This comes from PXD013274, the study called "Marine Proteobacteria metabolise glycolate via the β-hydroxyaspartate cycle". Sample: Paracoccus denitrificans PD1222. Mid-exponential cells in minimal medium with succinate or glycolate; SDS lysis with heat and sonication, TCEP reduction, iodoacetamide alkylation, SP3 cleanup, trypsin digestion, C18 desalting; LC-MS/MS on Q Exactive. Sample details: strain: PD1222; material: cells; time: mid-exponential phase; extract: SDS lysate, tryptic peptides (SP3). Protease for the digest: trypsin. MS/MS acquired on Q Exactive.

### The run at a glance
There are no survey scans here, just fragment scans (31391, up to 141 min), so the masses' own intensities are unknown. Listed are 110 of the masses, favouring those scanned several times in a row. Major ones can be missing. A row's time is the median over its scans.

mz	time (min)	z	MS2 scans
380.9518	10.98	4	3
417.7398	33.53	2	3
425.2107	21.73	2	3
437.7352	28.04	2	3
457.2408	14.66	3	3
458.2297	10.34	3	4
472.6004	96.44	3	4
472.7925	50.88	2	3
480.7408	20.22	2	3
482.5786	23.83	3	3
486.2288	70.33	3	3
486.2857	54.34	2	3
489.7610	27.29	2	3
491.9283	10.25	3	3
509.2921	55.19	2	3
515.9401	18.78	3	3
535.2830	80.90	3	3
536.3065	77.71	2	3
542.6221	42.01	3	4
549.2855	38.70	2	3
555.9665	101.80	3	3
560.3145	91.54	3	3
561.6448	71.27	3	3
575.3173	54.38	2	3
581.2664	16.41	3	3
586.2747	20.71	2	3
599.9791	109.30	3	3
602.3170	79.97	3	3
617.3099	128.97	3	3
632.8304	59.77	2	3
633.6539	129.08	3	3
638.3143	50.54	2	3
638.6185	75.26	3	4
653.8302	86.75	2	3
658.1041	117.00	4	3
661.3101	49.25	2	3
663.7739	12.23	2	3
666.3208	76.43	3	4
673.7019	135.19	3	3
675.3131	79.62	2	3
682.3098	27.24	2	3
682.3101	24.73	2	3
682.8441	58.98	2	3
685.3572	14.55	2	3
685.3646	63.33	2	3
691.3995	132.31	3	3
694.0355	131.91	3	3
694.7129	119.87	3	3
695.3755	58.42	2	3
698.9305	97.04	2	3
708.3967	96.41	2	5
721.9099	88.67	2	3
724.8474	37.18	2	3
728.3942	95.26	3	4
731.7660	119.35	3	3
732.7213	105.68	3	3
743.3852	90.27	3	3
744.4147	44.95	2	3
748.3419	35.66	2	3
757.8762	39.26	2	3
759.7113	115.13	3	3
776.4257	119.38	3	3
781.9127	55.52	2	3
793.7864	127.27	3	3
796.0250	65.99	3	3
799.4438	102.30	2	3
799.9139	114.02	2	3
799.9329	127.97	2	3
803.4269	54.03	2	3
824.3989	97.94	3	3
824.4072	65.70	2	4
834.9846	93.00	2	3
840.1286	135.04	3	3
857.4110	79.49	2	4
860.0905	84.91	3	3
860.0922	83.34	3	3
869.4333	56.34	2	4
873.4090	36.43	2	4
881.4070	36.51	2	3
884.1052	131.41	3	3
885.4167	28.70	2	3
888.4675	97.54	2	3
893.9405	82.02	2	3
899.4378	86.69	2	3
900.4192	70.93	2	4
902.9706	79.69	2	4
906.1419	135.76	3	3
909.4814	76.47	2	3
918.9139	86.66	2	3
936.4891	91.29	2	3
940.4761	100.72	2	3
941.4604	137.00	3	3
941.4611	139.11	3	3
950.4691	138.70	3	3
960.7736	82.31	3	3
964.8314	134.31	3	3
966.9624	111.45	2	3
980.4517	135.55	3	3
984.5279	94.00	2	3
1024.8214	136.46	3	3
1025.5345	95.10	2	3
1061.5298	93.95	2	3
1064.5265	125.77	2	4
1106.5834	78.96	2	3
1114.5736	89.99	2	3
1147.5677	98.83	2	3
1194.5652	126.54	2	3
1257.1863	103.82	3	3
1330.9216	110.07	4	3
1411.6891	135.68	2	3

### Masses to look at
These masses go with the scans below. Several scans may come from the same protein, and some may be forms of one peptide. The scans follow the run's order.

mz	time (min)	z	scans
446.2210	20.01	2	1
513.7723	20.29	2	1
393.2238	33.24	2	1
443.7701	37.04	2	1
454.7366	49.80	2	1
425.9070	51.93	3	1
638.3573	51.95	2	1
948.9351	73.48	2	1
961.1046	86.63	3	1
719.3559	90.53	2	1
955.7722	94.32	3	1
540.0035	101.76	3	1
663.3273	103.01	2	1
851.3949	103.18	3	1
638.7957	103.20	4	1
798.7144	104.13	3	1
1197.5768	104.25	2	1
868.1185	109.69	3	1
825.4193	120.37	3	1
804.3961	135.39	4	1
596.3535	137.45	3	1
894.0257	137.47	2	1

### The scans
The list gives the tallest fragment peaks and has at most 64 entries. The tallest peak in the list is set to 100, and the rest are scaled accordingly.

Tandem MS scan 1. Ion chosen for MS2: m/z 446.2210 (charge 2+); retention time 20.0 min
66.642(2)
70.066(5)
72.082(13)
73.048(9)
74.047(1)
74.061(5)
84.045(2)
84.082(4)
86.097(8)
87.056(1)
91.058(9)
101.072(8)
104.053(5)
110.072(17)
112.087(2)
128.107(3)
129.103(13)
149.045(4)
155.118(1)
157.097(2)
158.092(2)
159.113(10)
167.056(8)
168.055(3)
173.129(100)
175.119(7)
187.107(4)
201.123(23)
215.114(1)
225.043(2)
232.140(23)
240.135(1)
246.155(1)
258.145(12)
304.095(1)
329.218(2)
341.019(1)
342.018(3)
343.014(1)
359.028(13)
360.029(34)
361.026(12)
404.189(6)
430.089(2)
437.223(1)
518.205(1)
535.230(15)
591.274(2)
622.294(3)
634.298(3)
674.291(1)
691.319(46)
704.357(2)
Fragment matches:
175.119 y(1)
232.140 y(2)
404.189 y(4)
535.230 y(5)
634.298 y(6)
691.319 y(7)
201.123 b(2)
258.145 b(3)
158.092 y(1)-NH3
215.114 y(2)-NH3
518.205 y(5)-NH3
674.291 y(7)-NH3
240.135 b(3)-H2O
74.061 a(1)
173.129 a(2)
129.103 int. VG-CO
157.097 int. VG
304.095 int. MGD
72.082 imm V
104.053 imm M
112.087 imm R-NH3
First choice: TVGVMGDGR - near certain, 99%

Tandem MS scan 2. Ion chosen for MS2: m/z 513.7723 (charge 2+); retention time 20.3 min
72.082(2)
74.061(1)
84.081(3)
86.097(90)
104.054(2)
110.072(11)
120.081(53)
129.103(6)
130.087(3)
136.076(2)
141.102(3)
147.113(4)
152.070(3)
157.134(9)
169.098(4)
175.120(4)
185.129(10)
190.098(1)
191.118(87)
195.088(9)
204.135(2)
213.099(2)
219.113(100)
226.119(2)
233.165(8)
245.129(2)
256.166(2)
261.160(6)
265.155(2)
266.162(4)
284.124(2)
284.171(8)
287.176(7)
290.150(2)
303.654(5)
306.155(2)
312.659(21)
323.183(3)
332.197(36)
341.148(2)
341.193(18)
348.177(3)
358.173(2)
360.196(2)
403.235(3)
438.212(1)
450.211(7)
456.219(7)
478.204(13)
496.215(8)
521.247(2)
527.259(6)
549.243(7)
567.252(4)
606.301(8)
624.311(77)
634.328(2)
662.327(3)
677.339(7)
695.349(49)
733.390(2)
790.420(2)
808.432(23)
Fragment matches:
147.113 y(1)
284.171 y(2)
341.193 y(3)
456.219 y(4)
527.259 y(5)
624.311 y(6)
312.659 y(6)++
695.349 y(7)
348.177 y(7)++
808.432 y(8)
219.113 b(2)
332.197 b(3)
403.235 b(4)
129.103 y(1)-H2O
130.087 y(1)-NH3
266.162 y(2)-H2O
323.183 y(3)-H2O
438.212 y(4)-H2O
606.301 y(6)-H2O
303.654 y(6)-H2O++
677.339 y(7)-H2O
790.420 y(8)-H2O
191.118 a(2)
141.102 int. AP-CO
157.134 int. IA-CO
169.098 int. AP
185.129 int. IA
195.088 int. GH
233.165 int. FI-CO
261.160 int. FI
284.124 int. PAD
341.148 int. PADG
478.204 int. PADGH
84.081 imm K-NH3
86.097 imm L/I
110.072 imm H
120.081 imm F
First choice: AFIAPADGHK - near certain, 99%

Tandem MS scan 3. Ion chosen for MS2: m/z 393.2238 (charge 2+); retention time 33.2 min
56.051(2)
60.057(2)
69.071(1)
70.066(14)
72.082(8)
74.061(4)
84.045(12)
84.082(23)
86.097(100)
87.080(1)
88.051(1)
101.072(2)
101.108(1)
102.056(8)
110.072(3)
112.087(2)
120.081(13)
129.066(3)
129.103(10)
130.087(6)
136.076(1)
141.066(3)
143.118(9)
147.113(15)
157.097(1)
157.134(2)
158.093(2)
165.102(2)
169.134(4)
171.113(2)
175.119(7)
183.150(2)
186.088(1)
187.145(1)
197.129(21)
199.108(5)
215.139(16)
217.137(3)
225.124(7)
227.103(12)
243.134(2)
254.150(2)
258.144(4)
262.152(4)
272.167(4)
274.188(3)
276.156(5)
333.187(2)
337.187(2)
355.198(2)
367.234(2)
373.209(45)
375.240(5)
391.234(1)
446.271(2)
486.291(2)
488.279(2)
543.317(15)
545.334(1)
Fragment matches:
147.113 y(1)
276.156 y(2)
373.209 y(3)
486.291 y(4)
543.317 y(5)
243.134 b(2)
129.103 y(1)-H2O
130.087 y(1)-NH3
258.144 y(2)-H2O
355.198 y(3)-H2O
225.124 b(2)-H2O
102.056 a(1)
215.139 a(2)
143.118 int. LG-CO
171.113 int. LG
199.108 int. PE-CO
227.103 int. PE
70.066 imm P
84.045 imm E-H2O
84.082 imm K-NH3
86.097 imm L/I
101.108 imm K
First choice: ELGLPEK - near certain, 99%

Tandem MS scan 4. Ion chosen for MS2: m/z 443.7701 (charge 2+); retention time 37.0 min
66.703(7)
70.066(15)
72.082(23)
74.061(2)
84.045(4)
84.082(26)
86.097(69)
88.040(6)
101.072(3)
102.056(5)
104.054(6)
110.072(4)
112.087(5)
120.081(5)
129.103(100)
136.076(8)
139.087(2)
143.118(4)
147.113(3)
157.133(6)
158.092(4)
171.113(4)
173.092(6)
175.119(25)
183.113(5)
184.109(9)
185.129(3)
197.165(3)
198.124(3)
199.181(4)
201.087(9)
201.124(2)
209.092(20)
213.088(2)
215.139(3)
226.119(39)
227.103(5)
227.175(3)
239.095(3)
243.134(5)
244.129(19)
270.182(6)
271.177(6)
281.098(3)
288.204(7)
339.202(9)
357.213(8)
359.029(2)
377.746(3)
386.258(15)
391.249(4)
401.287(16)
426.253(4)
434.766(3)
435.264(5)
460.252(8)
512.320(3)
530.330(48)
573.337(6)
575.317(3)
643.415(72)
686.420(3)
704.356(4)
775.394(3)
Fragment matches:
175.119 y(1)
288.204 y(2)
401.287 y(3)
530.330 y(4)
643.415 y(5)
386.258 y(6)++
244.129 b(2)
357.213 b(3)
158.092 y(1)-NH3
271.177 y(2)-NH3
512.320 y(4)-H2O
377.746 y(6)-NH3++
226.119 b(2)-H2O
227.103 b(2)-NH3
339.202 b(3)-H2O
88.040 a(1)
434.766 parent-H2O++
199.181 int. IL-CO
215.139 int. LE-CO
227.175 int. IL
243.134 int. LE
84.045 imm E-H2O
84.082 imm K-NH3
86.097 imm L/I
102.056 imm E
112.087 imm R-NH3
First choice: DKLEILR - near certain, 99%

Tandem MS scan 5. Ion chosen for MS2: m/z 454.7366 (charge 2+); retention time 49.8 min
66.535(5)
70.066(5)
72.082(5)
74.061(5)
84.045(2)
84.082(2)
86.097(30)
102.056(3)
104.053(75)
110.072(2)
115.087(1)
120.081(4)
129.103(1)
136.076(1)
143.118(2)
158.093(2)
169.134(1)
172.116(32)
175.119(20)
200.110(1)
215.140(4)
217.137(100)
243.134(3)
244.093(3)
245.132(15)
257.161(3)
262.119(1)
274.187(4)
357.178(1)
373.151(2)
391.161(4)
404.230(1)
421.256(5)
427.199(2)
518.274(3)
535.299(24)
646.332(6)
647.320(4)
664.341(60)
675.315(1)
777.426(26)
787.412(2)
Fragment matches:
175.119 y(1)
274.187 y(2)
421.256 y(3)
535.299 y(4)
664.341 y(5)
777.426 y(6)
245.132 b(2)
158.093 y(1)-NH3
257.161 y(2)-NH3
404.230 y(3)-NH3
518.274 y(4)-NH3
646.332 y(5)-H2O
647.320 y(5)-NH3
217.137 a(2)
215.140 int. LE-CO
243.134 int. LE
244.093 int. EN
262.119 int. NF
357.178 int. LEN
373.151 int. ENF-H2O
391.161 int. ENF
72.082 imm V
84.045 imm E-H2O
86.097 imm L/I
102.056 imm E
104.053 imm M
120.081 imm F
First choice: MLENFVR - near certain, 99%

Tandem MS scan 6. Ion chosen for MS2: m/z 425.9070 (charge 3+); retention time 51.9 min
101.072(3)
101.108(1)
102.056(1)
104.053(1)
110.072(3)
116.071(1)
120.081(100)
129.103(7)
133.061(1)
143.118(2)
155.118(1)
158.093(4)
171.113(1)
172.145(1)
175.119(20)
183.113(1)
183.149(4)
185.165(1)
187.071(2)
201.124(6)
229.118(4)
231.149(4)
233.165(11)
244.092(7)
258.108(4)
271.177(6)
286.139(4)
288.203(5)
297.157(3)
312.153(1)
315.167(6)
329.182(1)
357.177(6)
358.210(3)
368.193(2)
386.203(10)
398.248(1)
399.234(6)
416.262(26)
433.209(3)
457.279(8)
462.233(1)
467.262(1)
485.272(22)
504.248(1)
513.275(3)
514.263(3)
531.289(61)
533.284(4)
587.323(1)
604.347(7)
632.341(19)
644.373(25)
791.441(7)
Fragment matches:
175.119 y(1)
288.203 y(2)
416.262 y(3)
531.289 y(4)
644.373 y(5)
791.441 y(6)
315.167 b(3)
386.203 b(4)
485.272 b(5)
632.341 b(6)
158.093 y(1)-NH3
271.177 y(2)-NH3
398.248 y(3)-H2O
399.234 y(3)-NH3
513.275 y(4)-H2O
514.263 y(4)-NH3
183.113 b(2)-NH3
297.157 b(3)-H2O
368.193 b(4)-H2O
467.262 b(5)-H2O
101.108 a(1)
172.145 a(2)
358.210 a(4)
457.279 a(5)
604.347 a(6)
143.118 int. AV-CO
171.113 int. AV
187.071 int. AD
201.124 int. ID-CO
229.118 int. ID
244.092 int. DQ
258.108 int. ADA
286.139 int. DAV
357.177 int. IDQ
433.209 int. DAVF
504.248 int. FIDQ
101.072 imm Q
120.081 imm F
First choice: KADAVFIDQIR - near certain, 99%

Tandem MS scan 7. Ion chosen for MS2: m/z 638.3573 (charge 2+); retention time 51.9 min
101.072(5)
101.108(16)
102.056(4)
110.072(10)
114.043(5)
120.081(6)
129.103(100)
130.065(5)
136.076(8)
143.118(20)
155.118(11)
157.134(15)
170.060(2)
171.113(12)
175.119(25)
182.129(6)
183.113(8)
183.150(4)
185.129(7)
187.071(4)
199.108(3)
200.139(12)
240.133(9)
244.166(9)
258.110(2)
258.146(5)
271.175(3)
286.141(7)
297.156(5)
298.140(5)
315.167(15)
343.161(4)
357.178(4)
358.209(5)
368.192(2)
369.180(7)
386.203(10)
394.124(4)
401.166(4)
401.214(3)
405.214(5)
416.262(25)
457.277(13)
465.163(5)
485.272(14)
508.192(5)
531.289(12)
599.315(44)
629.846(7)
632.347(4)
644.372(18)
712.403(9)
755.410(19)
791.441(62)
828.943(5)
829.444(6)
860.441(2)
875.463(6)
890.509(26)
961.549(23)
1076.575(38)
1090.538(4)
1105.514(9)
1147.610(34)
Same neutral mass as scan 6, at another charge and at about the same time. Recurring here: that scan's b(4), b(5), b(6), y(1), y(3), y(4), y(5) and y(6).
Fragment matches:
175.119 y(1)
416.262 y(3)
531.289 y(4)
644.372 y(5)
791.441 y(6)
890.509 y(7)
961.549 y(8)
1076.575 y(9)
1147.610 y(10)
200.139 b(2)
315.167 b(3)
386.203 b(4)
485.272 b(5)
632.347 b(6)
271.175 y(2)-NH3
182.129 b(2)-H2O
183.113 b(2)-NH3
297.156 b(3)-H2O
298.140 b(3)-NH3
368.192 b(4)-H2O
369.180 b(4)-NH3
101.108 a(1)
358.209 a(4)
457.277 a(5)
629.846 parent-NH3++
187.071 int. AD
258.110 int. ADA
357.178 int. IDQ
101.072 imm Q
120.081 imm F
First choice: KADAVFIDQIR - near certain, 99%
Probable co-eluting peptide: AVDDYIPTPER, 2+, precursor 638.32. Ions: b(2) 171.113, b(3) 286.141, b(4) 401.166, y(3) 401.214, y(5) 599.315, y(6) 712.403, y(7) 875.463, y(9) 1105.514

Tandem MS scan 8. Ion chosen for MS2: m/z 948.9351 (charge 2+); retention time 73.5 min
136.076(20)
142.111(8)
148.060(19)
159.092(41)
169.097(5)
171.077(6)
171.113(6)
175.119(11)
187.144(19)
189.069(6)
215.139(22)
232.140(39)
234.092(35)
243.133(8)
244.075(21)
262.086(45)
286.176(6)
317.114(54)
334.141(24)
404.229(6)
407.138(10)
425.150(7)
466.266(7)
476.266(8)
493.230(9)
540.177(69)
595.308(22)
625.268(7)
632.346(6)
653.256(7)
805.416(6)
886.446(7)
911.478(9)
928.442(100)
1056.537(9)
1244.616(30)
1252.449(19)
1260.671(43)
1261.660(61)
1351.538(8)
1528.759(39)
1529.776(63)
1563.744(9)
Fragment matches:
148.060 y(1)
334.141 y(2)
928.442 y(8)
1056.537 y(9)
1244.616 y(11)
262.086 b(2)
425.150 b(3)
540.177 b(4)
653.256 b(5)
1563.744 b(14)
244.075 b(2)-H2O
407.138 b(3)-H2O
234.092 a(2)
625.268 a(5)
187.144 int. IT-CO
215.139 int. IT
243.133 int. IE
466.266 int. PPGTI
493.230 int. TYDI
595.308 int. PPGTIE
136.076 imm Y
159.092 imm W
First choice: C[Carbamidomethyl]TYDITSKPPGTIEWE - near certain, 99%

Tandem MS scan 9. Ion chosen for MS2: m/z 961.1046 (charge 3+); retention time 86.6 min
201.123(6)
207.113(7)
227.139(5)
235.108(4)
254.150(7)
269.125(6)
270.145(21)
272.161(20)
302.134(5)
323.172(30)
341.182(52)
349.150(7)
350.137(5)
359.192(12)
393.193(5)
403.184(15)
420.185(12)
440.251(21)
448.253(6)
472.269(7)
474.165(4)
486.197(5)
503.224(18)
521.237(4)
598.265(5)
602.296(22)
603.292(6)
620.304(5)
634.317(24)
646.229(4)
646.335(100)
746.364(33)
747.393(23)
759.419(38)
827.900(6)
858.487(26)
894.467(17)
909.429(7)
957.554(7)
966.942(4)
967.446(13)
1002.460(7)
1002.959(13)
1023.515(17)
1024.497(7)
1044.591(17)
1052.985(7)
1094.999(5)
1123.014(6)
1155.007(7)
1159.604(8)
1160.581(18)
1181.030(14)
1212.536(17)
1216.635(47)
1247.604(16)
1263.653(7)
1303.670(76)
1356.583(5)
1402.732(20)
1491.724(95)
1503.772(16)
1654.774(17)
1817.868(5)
Fragment matches:
448.253 y(4)
634.317 y(6)
747.393 y(7)
894.467 y(8)
1023.515 y(9)
1160.581 y(10)
1247.604 y(11)
1491.724 y(13)
746.364 y(13)++
1654.774 y(14)
827.900 y(14)++
1817.868 y(15)
909.429 y(15)++
966.942 y(16)++
1002.460 y(17)++
1052.985 y(18)++
1155.007 y(20)++
1212.536 y(21)++
272.161 b(3)
359.192 b(4)
1123.014 y(20)-CH4SO++
254.150 b(3)-H2O
341.182 b(4)-H2O
440.251 b(5)-H2O
201.123 int. VT
302.134 int. SVD
350.137 int. ADY
403.184 int. TSVD
598.265 int. PFSHE
1002.959 y(17)++ iso1
First choice: AVTSVDGM[Oxidation]TADYYPFSHEFLGETATR - near certain, 99%
Probable co-eluting peptide: SFNATVSGDSVVLPGVMSR, 2+, precursor 961.99. Ions: b(2) 235.108, b(3) 349.150, y(3) 393.193, b(4) 420.185, b(5) 521.237, b(6) 620.304, y(6) 646.335, y(7) 759.419, y(8) 858.487, y(9) 957.554, y(10) 1044.591, y(12) 1216.635, y(13) 1303.670, y(14) 1402.732

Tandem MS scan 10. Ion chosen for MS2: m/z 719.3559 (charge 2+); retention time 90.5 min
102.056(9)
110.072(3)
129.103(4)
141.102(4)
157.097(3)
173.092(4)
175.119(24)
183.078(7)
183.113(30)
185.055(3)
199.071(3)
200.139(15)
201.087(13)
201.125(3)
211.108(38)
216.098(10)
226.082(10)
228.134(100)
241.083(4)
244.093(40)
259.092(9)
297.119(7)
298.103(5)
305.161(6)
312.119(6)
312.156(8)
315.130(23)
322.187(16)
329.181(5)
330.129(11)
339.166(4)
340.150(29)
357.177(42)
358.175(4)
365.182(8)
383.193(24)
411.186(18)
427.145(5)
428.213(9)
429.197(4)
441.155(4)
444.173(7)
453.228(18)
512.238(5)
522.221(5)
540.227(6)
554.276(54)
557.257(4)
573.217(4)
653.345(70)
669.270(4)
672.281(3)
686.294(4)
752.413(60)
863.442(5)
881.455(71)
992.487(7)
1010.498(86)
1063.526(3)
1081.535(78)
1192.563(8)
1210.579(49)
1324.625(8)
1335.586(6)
Fragment matches:
175.119 y(1)
322.187 y(2)
453.228 y(3)
554.276 y(4)
653.345 y(5)
752.413 y(6)
881.455 y(7)
1010.498 y(8)
1081.535 y(9)
1210.579 y(10)
1324.625 y(11)
228.134 b(2)
357.177 b(3)
428.213 b(4)
557.257 b(5)
686.294 b(6)
305.161 y(2)-NH3
863.442 y(7)-H2O
992.487 y(8)-H2O
1063.526 y(9)-H2O
1192.563 y(10)-H2O
211.108 b(2)-NH3
339.166 b(3)-H2O
340.150 b(3)-NH3
411.186 b(4)-NH3
540.227 b(5)-NH3
669.270 b(6)-NH3
200.139 a(2)
329.181 a(3)
173.092 int. EA-CO
183.078 int. EA-H2O
183.113 int. VT-H2O
201.087 int. EA
201.125 int. VT
216.098 int. NE-CO
226.082 int. NE-H2O
241.083 int. EE-H2O
244.093 int. NE
259.092 int. EE
297.119 int. NEA-H2O
312.119 int. EAE-H2O
315.130 int. NEA
330.129 int. EAE
429.197 int. AEEV
444.173 int. NEAE
102.056 imm E
First choice: LNEAEEVVTMFR - near certain, 99%

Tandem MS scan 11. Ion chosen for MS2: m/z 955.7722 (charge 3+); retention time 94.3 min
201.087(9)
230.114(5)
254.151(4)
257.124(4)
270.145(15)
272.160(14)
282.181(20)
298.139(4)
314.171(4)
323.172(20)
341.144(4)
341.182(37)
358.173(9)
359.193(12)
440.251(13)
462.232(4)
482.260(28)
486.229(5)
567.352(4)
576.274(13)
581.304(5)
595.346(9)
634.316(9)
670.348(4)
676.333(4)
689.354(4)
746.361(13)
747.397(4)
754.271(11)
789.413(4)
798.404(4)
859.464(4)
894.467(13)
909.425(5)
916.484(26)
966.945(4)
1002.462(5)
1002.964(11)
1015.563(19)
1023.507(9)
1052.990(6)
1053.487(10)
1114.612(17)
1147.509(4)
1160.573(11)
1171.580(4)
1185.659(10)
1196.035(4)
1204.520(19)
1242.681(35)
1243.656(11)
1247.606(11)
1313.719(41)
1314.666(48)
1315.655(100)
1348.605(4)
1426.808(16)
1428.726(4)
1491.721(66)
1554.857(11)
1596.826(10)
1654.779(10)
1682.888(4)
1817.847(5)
Relative to scan 9, this peptide measures about 16.00 Da lighter. Recurring here: scan 9's y(13), y(13)++, y(14), y(15), y(15)++, y(16)++, y(17)++ and y(18)++. Shifted by that mass, divided by the ion's charge: scan 9's y(21)++ to 1204.520.
Fragment matches:
634.316 y(6)
747.397 y(7)
894.467 y(8)
1023.507 y(9)
1160.573 y(10)
1247.606 y(11)
1491.721 y(13)
746.361 y(13)++
1654.779 y(14)
1817.847 y(15)
909.425 y(15)++
966.945 y(16)++
1002.462 y(17)++
1052.990 y(18)++
1204.520 y(21)++
272.160 b(3)
359.193 b(4)
1196.035 y(21)-NH3++
254.151 b(3)-H2O
341.182 b(4)-H2O
440.251 b(5)-H2O
1002.964 y(17)++ iso1
1053.487 y(18)++ iso1
First choice: AVTSVDGMTADYYPFSHEFLGETATR - near certain, 99%

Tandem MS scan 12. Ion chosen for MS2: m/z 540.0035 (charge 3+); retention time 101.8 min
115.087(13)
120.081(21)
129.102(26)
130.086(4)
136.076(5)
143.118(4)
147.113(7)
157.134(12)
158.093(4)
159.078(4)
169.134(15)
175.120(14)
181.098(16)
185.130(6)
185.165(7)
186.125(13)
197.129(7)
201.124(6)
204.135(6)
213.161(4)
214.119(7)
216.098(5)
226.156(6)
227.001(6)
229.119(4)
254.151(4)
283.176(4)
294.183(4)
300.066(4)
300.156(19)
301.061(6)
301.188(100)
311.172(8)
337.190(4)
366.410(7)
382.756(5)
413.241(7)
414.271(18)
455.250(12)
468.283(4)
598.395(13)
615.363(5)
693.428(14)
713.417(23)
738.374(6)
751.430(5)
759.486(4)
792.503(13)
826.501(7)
Fragment matches:
147.113 y(1)
204.135 y(2)
301.188 y(3)
414.271 y(4)
598.395 y(6)
713.417 y(7)
826.501 y(8)
226.156 b(2)
693.428 b(7)
792.503 b(8)
129.102 y(1)-H2O
130.086 y(1)-NH3
186.125 y(2)-H2O
283.176 y(3)-H2O
157.134 int. AL-CO
159.078 int. GT
169.134 int. PV-CO
185.130 int. AL
185.165 int. LV-CO
197.129 int. PV
201.124 int. LD-CO
213.161 int. LV
229.119 int. LD
254.151 int. PVG
300.156 int. LDA
413.241 int. LDAL
468.283 int. PVGTL
First choice: PKPVGTLVLDALLPGK - very likely, 90%

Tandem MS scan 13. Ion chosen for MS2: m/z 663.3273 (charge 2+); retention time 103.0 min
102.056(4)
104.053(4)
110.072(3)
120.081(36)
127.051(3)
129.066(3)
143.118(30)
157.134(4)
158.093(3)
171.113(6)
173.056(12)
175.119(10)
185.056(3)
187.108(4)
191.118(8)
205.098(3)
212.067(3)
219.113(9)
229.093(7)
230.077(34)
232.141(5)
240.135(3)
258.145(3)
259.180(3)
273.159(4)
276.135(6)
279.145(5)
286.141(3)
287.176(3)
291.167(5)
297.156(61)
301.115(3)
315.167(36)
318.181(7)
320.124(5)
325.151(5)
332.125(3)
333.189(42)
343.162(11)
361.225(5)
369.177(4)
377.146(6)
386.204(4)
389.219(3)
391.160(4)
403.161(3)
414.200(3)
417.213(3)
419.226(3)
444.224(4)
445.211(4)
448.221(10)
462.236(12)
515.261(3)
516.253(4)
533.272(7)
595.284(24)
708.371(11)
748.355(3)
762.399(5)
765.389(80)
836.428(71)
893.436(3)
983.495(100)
Fragment matches:
175.119 y(1)
232.141 y(2)
333.189 y(3)
595.284 y(5)
708.371 y(6)
765.389 y(7)
836.428 y(8)
983.495 y(9)
173.056 b(2)
230.077 b(3)
343.162 b(4)
158.093 y(1)-NH3
212.067 b(3)-H2O
325.151 b(4)-H2O
315.167 a(4)
129.066 int. AG
143.118 int. GI-CO
171.113 int. GI
191.118 int. FA-CO
219.113 int. FA
276.135 int. FAG
286.141 int. DGI
318.181 int. GIF
389.219 int. GIFA
120.081 imm F
First choice: GDGIFAGLFDTGR - near certain, 99%
Probable co-eluting peptide: AAGAEIVGAEDLMETIQSGK, 3+, precursor 664.00. Ions: y(3) 291.167, y(4) 419.226, y(7) 762.399, y(8) 893.436

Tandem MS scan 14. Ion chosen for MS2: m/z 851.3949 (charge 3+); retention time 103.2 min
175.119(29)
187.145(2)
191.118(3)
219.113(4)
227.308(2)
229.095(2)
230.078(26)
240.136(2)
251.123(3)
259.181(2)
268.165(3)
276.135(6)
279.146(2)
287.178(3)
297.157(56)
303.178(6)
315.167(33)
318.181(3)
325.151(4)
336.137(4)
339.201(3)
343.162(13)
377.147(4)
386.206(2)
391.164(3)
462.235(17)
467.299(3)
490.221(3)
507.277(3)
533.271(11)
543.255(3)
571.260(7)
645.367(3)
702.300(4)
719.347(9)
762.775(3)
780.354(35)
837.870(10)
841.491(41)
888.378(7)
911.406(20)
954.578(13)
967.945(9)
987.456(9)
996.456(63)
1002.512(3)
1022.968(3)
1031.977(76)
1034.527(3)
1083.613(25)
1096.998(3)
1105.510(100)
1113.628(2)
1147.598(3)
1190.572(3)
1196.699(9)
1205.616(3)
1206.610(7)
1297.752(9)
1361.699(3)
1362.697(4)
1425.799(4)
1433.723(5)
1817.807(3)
Compared with scan 13, the neutral mass is about 1226.52 Da heavier. Shared peaks include that scan's b(3), b(4) and y(1).
Fragment matches:
175.119 y(1)
571.260 y(5)
702.300 y(6)
888.378 y(7)
987.456 y(8)
780.354 y(13)++
837.870 y(14)++
911.406 y(15)++
967.945 y(16)++
996.456 y(17)++
1031.977 y(18)++
1105.510 y(19)++
1190.572 y(21)++
230.078 b(3)
343.162 b(4)
1022.968 y(18)-H2O++
1096.998 y(19)-NH3++
325.151 b(4)-H2O
543.255 b(6)-H2O
315.167 a(4)
191.118 int. FA-CO
219.113 int. FA
276.135 int. FAG
318.181 int. GIF
First choice: GDGIFAGLFDTGREEVWMSHGDR - near certain, 99%

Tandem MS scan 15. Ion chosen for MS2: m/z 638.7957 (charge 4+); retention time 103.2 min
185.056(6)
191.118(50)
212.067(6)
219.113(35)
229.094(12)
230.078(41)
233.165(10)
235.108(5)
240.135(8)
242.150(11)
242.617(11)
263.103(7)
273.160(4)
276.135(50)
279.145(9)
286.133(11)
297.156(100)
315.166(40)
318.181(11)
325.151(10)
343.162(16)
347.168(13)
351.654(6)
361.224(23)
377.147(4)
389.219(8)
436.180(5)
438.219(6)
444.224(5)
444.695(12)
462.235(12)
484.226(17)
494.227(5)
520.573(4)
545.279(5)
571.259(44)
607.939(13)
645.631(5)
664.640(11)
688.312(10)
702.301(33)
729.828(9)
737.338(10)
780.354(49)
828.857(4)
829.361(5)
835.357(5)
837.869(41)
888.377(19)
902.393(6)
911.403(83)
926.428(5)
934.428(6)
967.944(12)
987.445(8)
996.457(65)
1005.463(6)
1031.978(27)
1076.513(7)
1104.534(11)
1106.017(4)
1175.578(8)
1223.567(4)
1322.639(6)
The same neutral mass as scan 14, in a different charge state and at about the same time. The peaks in common include that scan's y(7), y(8), y(13)++, y(14)++, y(15)++, y(16)++, y(17)++ and y(18)++.
Fragment matches:
347.168 y(3)
484.226 y(4)
242.617 y(4)++
571.259 y(5)
286.133 y(5)++
702.301 y(6)
351.654 y(6)++
888.377 y(7)
444.695 y(7)++
987.445 y(8)
494.227 y(8)++
729.828 y(12)++
780.354 y(13)++
520.573 y(13)+++
837.869 y(14)++
911.403 y(15)++
607.939 y(15)+++
967.944 y(16)++
645.631 y(16)+++
996.457 y(17)++
664.640 y(17)+++
1031.978 y(18)++
688.312 y(18)+++
737.338 y(19)+++
230.078 b(3)
343.162 b(4)
436.180 y(7)-NH3++
828.857 y(14)-H2O++
829.361 y(14)-NH3++
902.393 y(15)-H2O++
212.067 b(3)-H2O
325.151 b(4)-H2O
1076.513 b(11)-H2O
315.166 a(4)
191.118 int. FA-CO
219.113 int. FA
235.108 int. FD-CO
242.150 int. AGL
263.103 int. FD
276.135 int. FAG
318.181 int. GIF
389.219 int. GIFA
First choice: GDGIFAGLFDTGREEVWMSHGDR - near certain, 99%

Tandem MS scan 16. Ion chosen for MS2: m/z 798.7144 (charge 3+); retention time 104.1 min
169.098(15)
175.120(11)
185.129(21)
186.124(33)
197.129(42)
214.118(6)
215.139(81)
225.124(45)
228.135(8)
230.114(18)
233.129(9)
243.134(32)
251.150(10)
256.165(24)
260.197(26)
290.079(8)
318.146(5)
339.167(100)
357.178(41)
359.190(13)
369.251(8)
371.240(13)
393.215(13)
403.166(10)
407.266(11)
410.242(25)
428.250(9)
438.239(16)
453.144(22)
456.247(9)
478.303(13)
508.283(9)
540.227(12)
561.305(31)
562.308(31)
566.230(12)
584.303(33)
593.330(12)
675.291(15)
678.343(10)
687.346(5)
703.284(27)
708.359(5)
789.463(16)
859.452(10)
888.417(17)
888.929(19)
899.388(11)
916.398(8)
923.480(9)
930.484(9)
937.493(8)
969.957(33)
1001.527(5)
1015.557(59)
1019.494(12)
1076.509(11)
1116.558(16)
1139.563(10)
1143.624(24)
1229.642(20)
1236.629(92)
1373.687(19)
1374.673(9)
Fragment matches:
260.197 y(2)
407.266 y(3)
478.303 y(4)
593.330 y(5)
708.359 y(6)
1139.563 y(10)
1236.629 y(11)
1373.687 y(12)
687.346 y(12)++
888.417 y(15)++
969.957 y(16)++
1019.494 y(17)++
1076.509 y(18)++
243.134 b(2)
357.178 b(3)
456.247 b(4)
678.343 y(12)-H2O++
225.124 b(2)-H2O
339.167 b(3)-H2O
438.239 b(4)-H2O
215.139 a(2)
428.250 a(4)
186.124 int. NV-CO
214.118 int. NV
228.135 int. LN
251.150 int. IH
290.079 int. C[Carbamidomethyl]E
403.166 int. C[Carbamidomethyl]EI
453.144 int. YC[Carbamidomethyl]E
540.227 int. C[Carbamidomethyl]EIH
566.230 int. YC[Carbamidomethyl]EI
First choice: ELNVYC[Carbamidomethyl]EIHPFNAVDDAFLK - very likely, 90%
Probable co-eluting peptide: TQYSFSANPAALGAPEGFTIPVR, 3+, precursor 798.74. Ions: y(1) 175.120, b(2) 230.114, y(3) 371.240, y(7) 789.463, b(8) 899.388, y(9) 1015.557, y(11) 1143.624

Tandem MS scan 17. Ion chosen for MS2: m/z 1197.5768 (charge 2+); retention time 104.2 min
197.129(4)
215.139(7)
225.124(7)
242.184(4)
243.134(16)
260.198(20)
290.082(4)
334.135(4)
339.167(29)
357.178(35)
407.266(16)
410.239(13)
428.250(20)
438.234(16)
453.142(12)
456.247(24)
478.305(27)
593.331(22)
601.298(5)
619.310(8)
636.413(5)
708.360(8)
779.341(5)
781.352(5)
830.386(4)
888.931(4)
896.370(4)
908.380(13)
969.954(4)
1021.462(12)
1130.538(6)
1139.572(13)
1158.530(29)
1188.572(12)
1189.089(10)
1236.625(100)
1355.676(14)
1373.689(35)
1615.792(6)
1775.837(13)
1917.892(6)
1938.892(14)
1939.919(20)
The same neutral mass as scan 16, at another charge and at about the same time. Recurring here: that scan's y(3), y(4), y(5), y(6), y(10), y(11), y(12) and y(16)++.
Fragment matches:
260.198 y(2)
407.266 y(3)
478.305 y(4)
593.331 y(5)
708.360 y(6)
1139.572 y(10)
1236.625 y(11)
1373.689 y(12)
1775.837 y(15)
1938.892 y(16)
969.954 y(16)++
243.134 b(2)
357.178 b(3)
456.247 b(4)
619.310 b(5)
779.341 b(6)
908.380 b(7)
1021.462 b(8)
1158.530 b(9)
242.184 y(2)-H2O
1355.676 y(12)-H2O
225.124 b(2)-H2O
339.167 b(3)-H2O
438.234 b(4)-H2O
601.298 b(5)-H2O
215.139 a(2)
428.250 a(4)
1130.538 a(9)
1188.572 parent-H2O++
290.082 int. C[Carbamidomethyl]E
453.142 int. YC[Carbamidomethyl]E
First choice: ELNVYC[Carbamidomethyl]EIHPFNAVDDAFLK - near certain, 99%

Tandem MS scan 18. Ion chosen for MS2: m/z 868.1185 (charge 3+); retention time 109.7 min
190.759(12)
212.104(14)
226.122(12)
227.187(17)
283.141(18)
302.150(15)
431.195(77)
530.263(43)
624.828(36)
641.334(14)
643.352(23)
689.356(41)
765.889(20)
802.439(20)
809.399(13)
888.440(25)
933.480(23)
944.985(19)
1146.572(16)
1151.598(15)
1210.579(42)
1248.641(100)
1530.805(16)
Fragment matches:
689.356 y(6)
802.439 y(7)
933.480 y(8)
1151.598 y(10)
1248.641 y(11)
624.828 y(11)++
765.889 y(14)++
809.399 y(15)++
888.440 y(17)++
944.985 y(18)++
212.104 int. PN
283.141 int. PNA
302.150 int. PGF
431.195 int. PGFE
530.263 int. PGFEV
First choice: LAPGFEVIGTSPNAPFAMIADEARK - very likely, 90%

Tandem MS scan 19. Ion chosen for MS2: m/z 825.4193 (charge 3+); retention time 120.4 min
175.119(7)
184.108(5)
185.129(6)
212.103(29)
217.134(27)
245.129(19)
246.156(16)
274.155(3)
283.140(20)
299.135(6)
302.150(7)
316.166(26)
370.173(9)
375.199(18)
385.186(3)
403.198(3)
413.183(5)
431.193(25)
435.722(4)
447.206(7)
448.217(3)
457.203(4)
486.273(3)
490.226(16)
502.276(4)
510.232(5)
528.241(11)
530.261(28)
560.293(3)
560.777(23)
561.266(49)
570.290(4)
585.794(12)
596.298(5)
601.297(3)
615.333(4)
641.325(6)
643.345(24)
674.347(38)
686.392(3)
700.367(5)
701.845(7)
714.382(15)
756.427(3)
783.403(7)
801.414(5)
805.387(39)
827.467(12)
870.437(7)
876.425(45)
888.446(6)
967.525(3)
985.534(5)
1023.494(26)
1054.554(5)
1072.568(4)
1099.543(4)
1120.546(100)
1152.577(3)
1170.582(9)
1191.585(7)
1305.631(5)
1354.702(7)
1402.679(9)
Relative to scan 18, the neutral mass is about 128.10 Da lighter. Shifted by that mass: scan 18's y(6) to 561.266 (y(5) here), y(7) to 674.347 (y(6) here), y(8) to 805.387 (y(7) here), y(10) to 1023.494 (y(9) here), y(11) to 1120.546 (y(10) here).
Fragment matches:
175.119 y(1)
246.156 y(2)
375.199 y(3)
490.226 y(4)
561.266 y(5)
674.347 y(6)
805.387 y(7)
403.198 y(7)++
876.425 y(8)
1023.494 y(9)
1120.546 y(10)
560.777 y(10)++
1191.585 y(11)
596.298 y(11)++
1305.631 y(12)
1402.679 y(13)
701.845 y(13)++
185.129 b(2)
486.273 b(5)
714.382 b(7)
827.467 b(8)
985.534 b(10)
1072.568 b(11)
1354.702 b(14)
967.525 b(10)-H2O
1054.554 b(11)-H2O
686.392 a(7)
184.108 int. PN-CO
212.103 int. PN
217.134 int. PF-CO
245.129 int. PF
283.140 int. PNA
299.135 int. SPN
302.150 int. PGF
316.166 int. APF
370.173 int. SPNA
431.193 int. PGFE
447.206 int. PFAM
530.261 int. PGFEV
560.293 int. PFAMI
643.345 int. PGFEVI
First choice: LAPGFEVIGTSPNAPFAMIADEAR - near certain, 99%

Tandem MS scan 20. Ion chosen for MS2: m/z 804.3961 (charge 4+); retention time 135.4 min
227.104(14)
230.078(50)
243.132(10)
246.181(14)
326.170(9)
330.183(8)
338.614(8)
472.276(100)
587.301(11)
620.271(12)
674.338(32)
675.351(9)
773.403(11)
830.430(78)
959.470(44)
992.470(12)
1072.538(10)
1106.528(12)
Fragment matches:
246.181 y(2)
472.276 y(4)
587.301 y(5)
674.338 y(6)
773.403 y(7)
830.430 y(8)
959.470 y(9)
1072.538 y(10)
230.078 b(2)
620.271 b(5)
227.104 int. PE
243.132 int. EL
326.170 int. PEV
First choice: DNYNIPLIHADESELFLSALEGVSDPEVK - very likely, 90%

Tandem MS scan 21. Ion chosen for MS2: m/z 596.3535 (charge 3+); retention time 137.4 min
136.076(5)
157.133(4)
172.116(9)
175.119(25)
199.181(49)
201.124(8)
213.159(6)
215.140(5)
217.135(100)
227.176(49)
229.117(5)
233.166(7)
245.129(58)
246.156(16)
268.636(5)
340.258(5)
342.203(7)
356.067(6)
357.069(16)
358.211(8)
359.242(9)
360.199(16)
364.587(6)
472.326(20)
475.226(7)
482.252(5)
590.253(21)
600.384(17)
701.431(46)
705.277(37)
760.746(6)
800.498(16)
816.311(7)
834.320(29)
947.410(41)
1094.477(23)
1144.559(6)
Fragment matches:
175.119 y(1)
246.156 y(2)
359.242 y(3)
472.326 y(4)
600.384 y(5)
701.431 y(6)
800.498 y(7)
227.176 b(2)
340.258 b(3)
199.181 a(2)
342.203 int. IID
First choice: LLIIDFGSQVTQLIAR - near certain, 99%

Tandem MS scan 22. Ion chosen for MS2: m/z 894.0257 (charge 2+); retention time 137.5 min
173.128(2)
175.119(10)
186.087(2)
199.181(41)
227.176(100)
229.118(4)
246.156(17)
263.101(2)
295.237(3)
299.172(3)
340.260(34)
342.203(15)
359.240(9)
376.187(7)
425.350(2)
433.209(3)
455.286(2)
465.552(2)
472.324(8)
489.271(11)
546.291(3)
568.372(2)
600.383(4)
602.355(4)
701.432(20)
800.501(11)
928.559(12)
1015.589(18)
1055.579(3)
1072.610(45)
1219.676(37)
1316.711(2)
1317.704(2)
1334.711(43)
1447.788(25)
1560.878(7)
The same neutral mass as scan 21, in a different charge state and at about the same time. The peaks in common include that scan's b(3), y(1), y(2), y(3), y(4), y(5), y(6) and y(7).
Fragment matches:
175.119 y(1)
246.156 y(2)
359.240 y(3)
472.324 y(4)
600.383 y(5)
701.432 y(6)
800.501 y(7)
928.559 y(8)
1015.589 y(9)
1072.610 y(10)
1219.676 y(11)
1334.711 y(12)
1447.788 y(13)
1560.878 y(14)
227.176 b(2)
340.260 b(3)
568.372 b(5)
1055.579 y(10)-NH3
199.181 a(2)
229.118 int. ID
263.101 int. DF
342.203 int. IID
376.187 int. IDF
433.209 int. IDFG
455.286 int. LIID
489.271 int. IIDF
First choice: LLIIDFGSQVTQLIAR - near certain, 99%

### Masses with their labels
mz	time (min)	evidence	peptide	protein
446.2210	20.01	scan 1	TVGVMGDGR	guaA
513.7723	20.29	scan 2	AFIAPADGHK	guaA
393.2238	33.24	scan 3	ELGLPEK	guaA
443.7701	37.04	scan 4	DKLEILR	guaA
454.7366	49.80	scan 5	MLENFVR	guaA
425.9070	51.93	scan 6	KADAVFIDQIR	guaA
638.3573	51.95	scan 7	KADAVFIDQIR	guaA
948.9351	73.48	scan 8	C[Carbamidomethyl]TYDITSKPPGTIEWE	guaA
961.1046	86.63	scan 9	AVTSVDGM[Oxidation]TADYYPFSHEFLGETATR	guaA
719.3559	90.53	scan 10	LNEAEEVVTMFR	guaA
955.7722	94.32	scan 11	AVTSVDGMTADYYPFSHEFLGETATR	guaA
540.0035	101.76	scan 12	PKPVGTLVLDALLPGK	-
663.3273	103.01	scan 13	GDGIFAGLFDTGR	guaA
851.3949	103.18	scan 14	GDGIFAGLFDTGREEVWMSHGDR	guaA
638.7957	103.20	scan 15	GDGIFAGLFDTGREEVWMSHGDR	guaA
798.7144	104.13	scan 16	ELNVYC[Carbamidomethyl]EIHPFNAVDDAFLK	guaA
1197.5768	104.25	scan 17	ELNVYC[Carbamidomethyl]EIHPFNAVDDAFLK	guaA
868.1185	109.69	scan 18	LAPGFEVIGTSPNAPFAMIADEARK	guaA
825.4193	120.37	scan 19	LAPGFEVIGTSPNAPFAMIADEAR	guaA
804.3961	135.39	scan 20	DNYNIPLIHADESELFLSALEGVSDPEVK	guaA
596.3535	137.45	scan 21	LLIIDFGSQVTQLIAR	guaA
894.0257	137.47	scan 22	LLIIDFGSQVTQLIAR	guaA

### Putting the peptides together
- Scans 1, 2, 3, 4, 5, 6, 7, 8, 9, 10, 11, 13, 14, 15, 16, 17, 18, 19, 20, 21 and 22: 16 peptides of GMP synthase [glutamine-hydrolyzing] (guaA, A1B8B9). These scans cover residues 7-22, 26-45, 109-141, 145-169, 188-194, 261-301, 384-390, 413-430, 450-458, 468-493 and 504-519 of its 519 residues.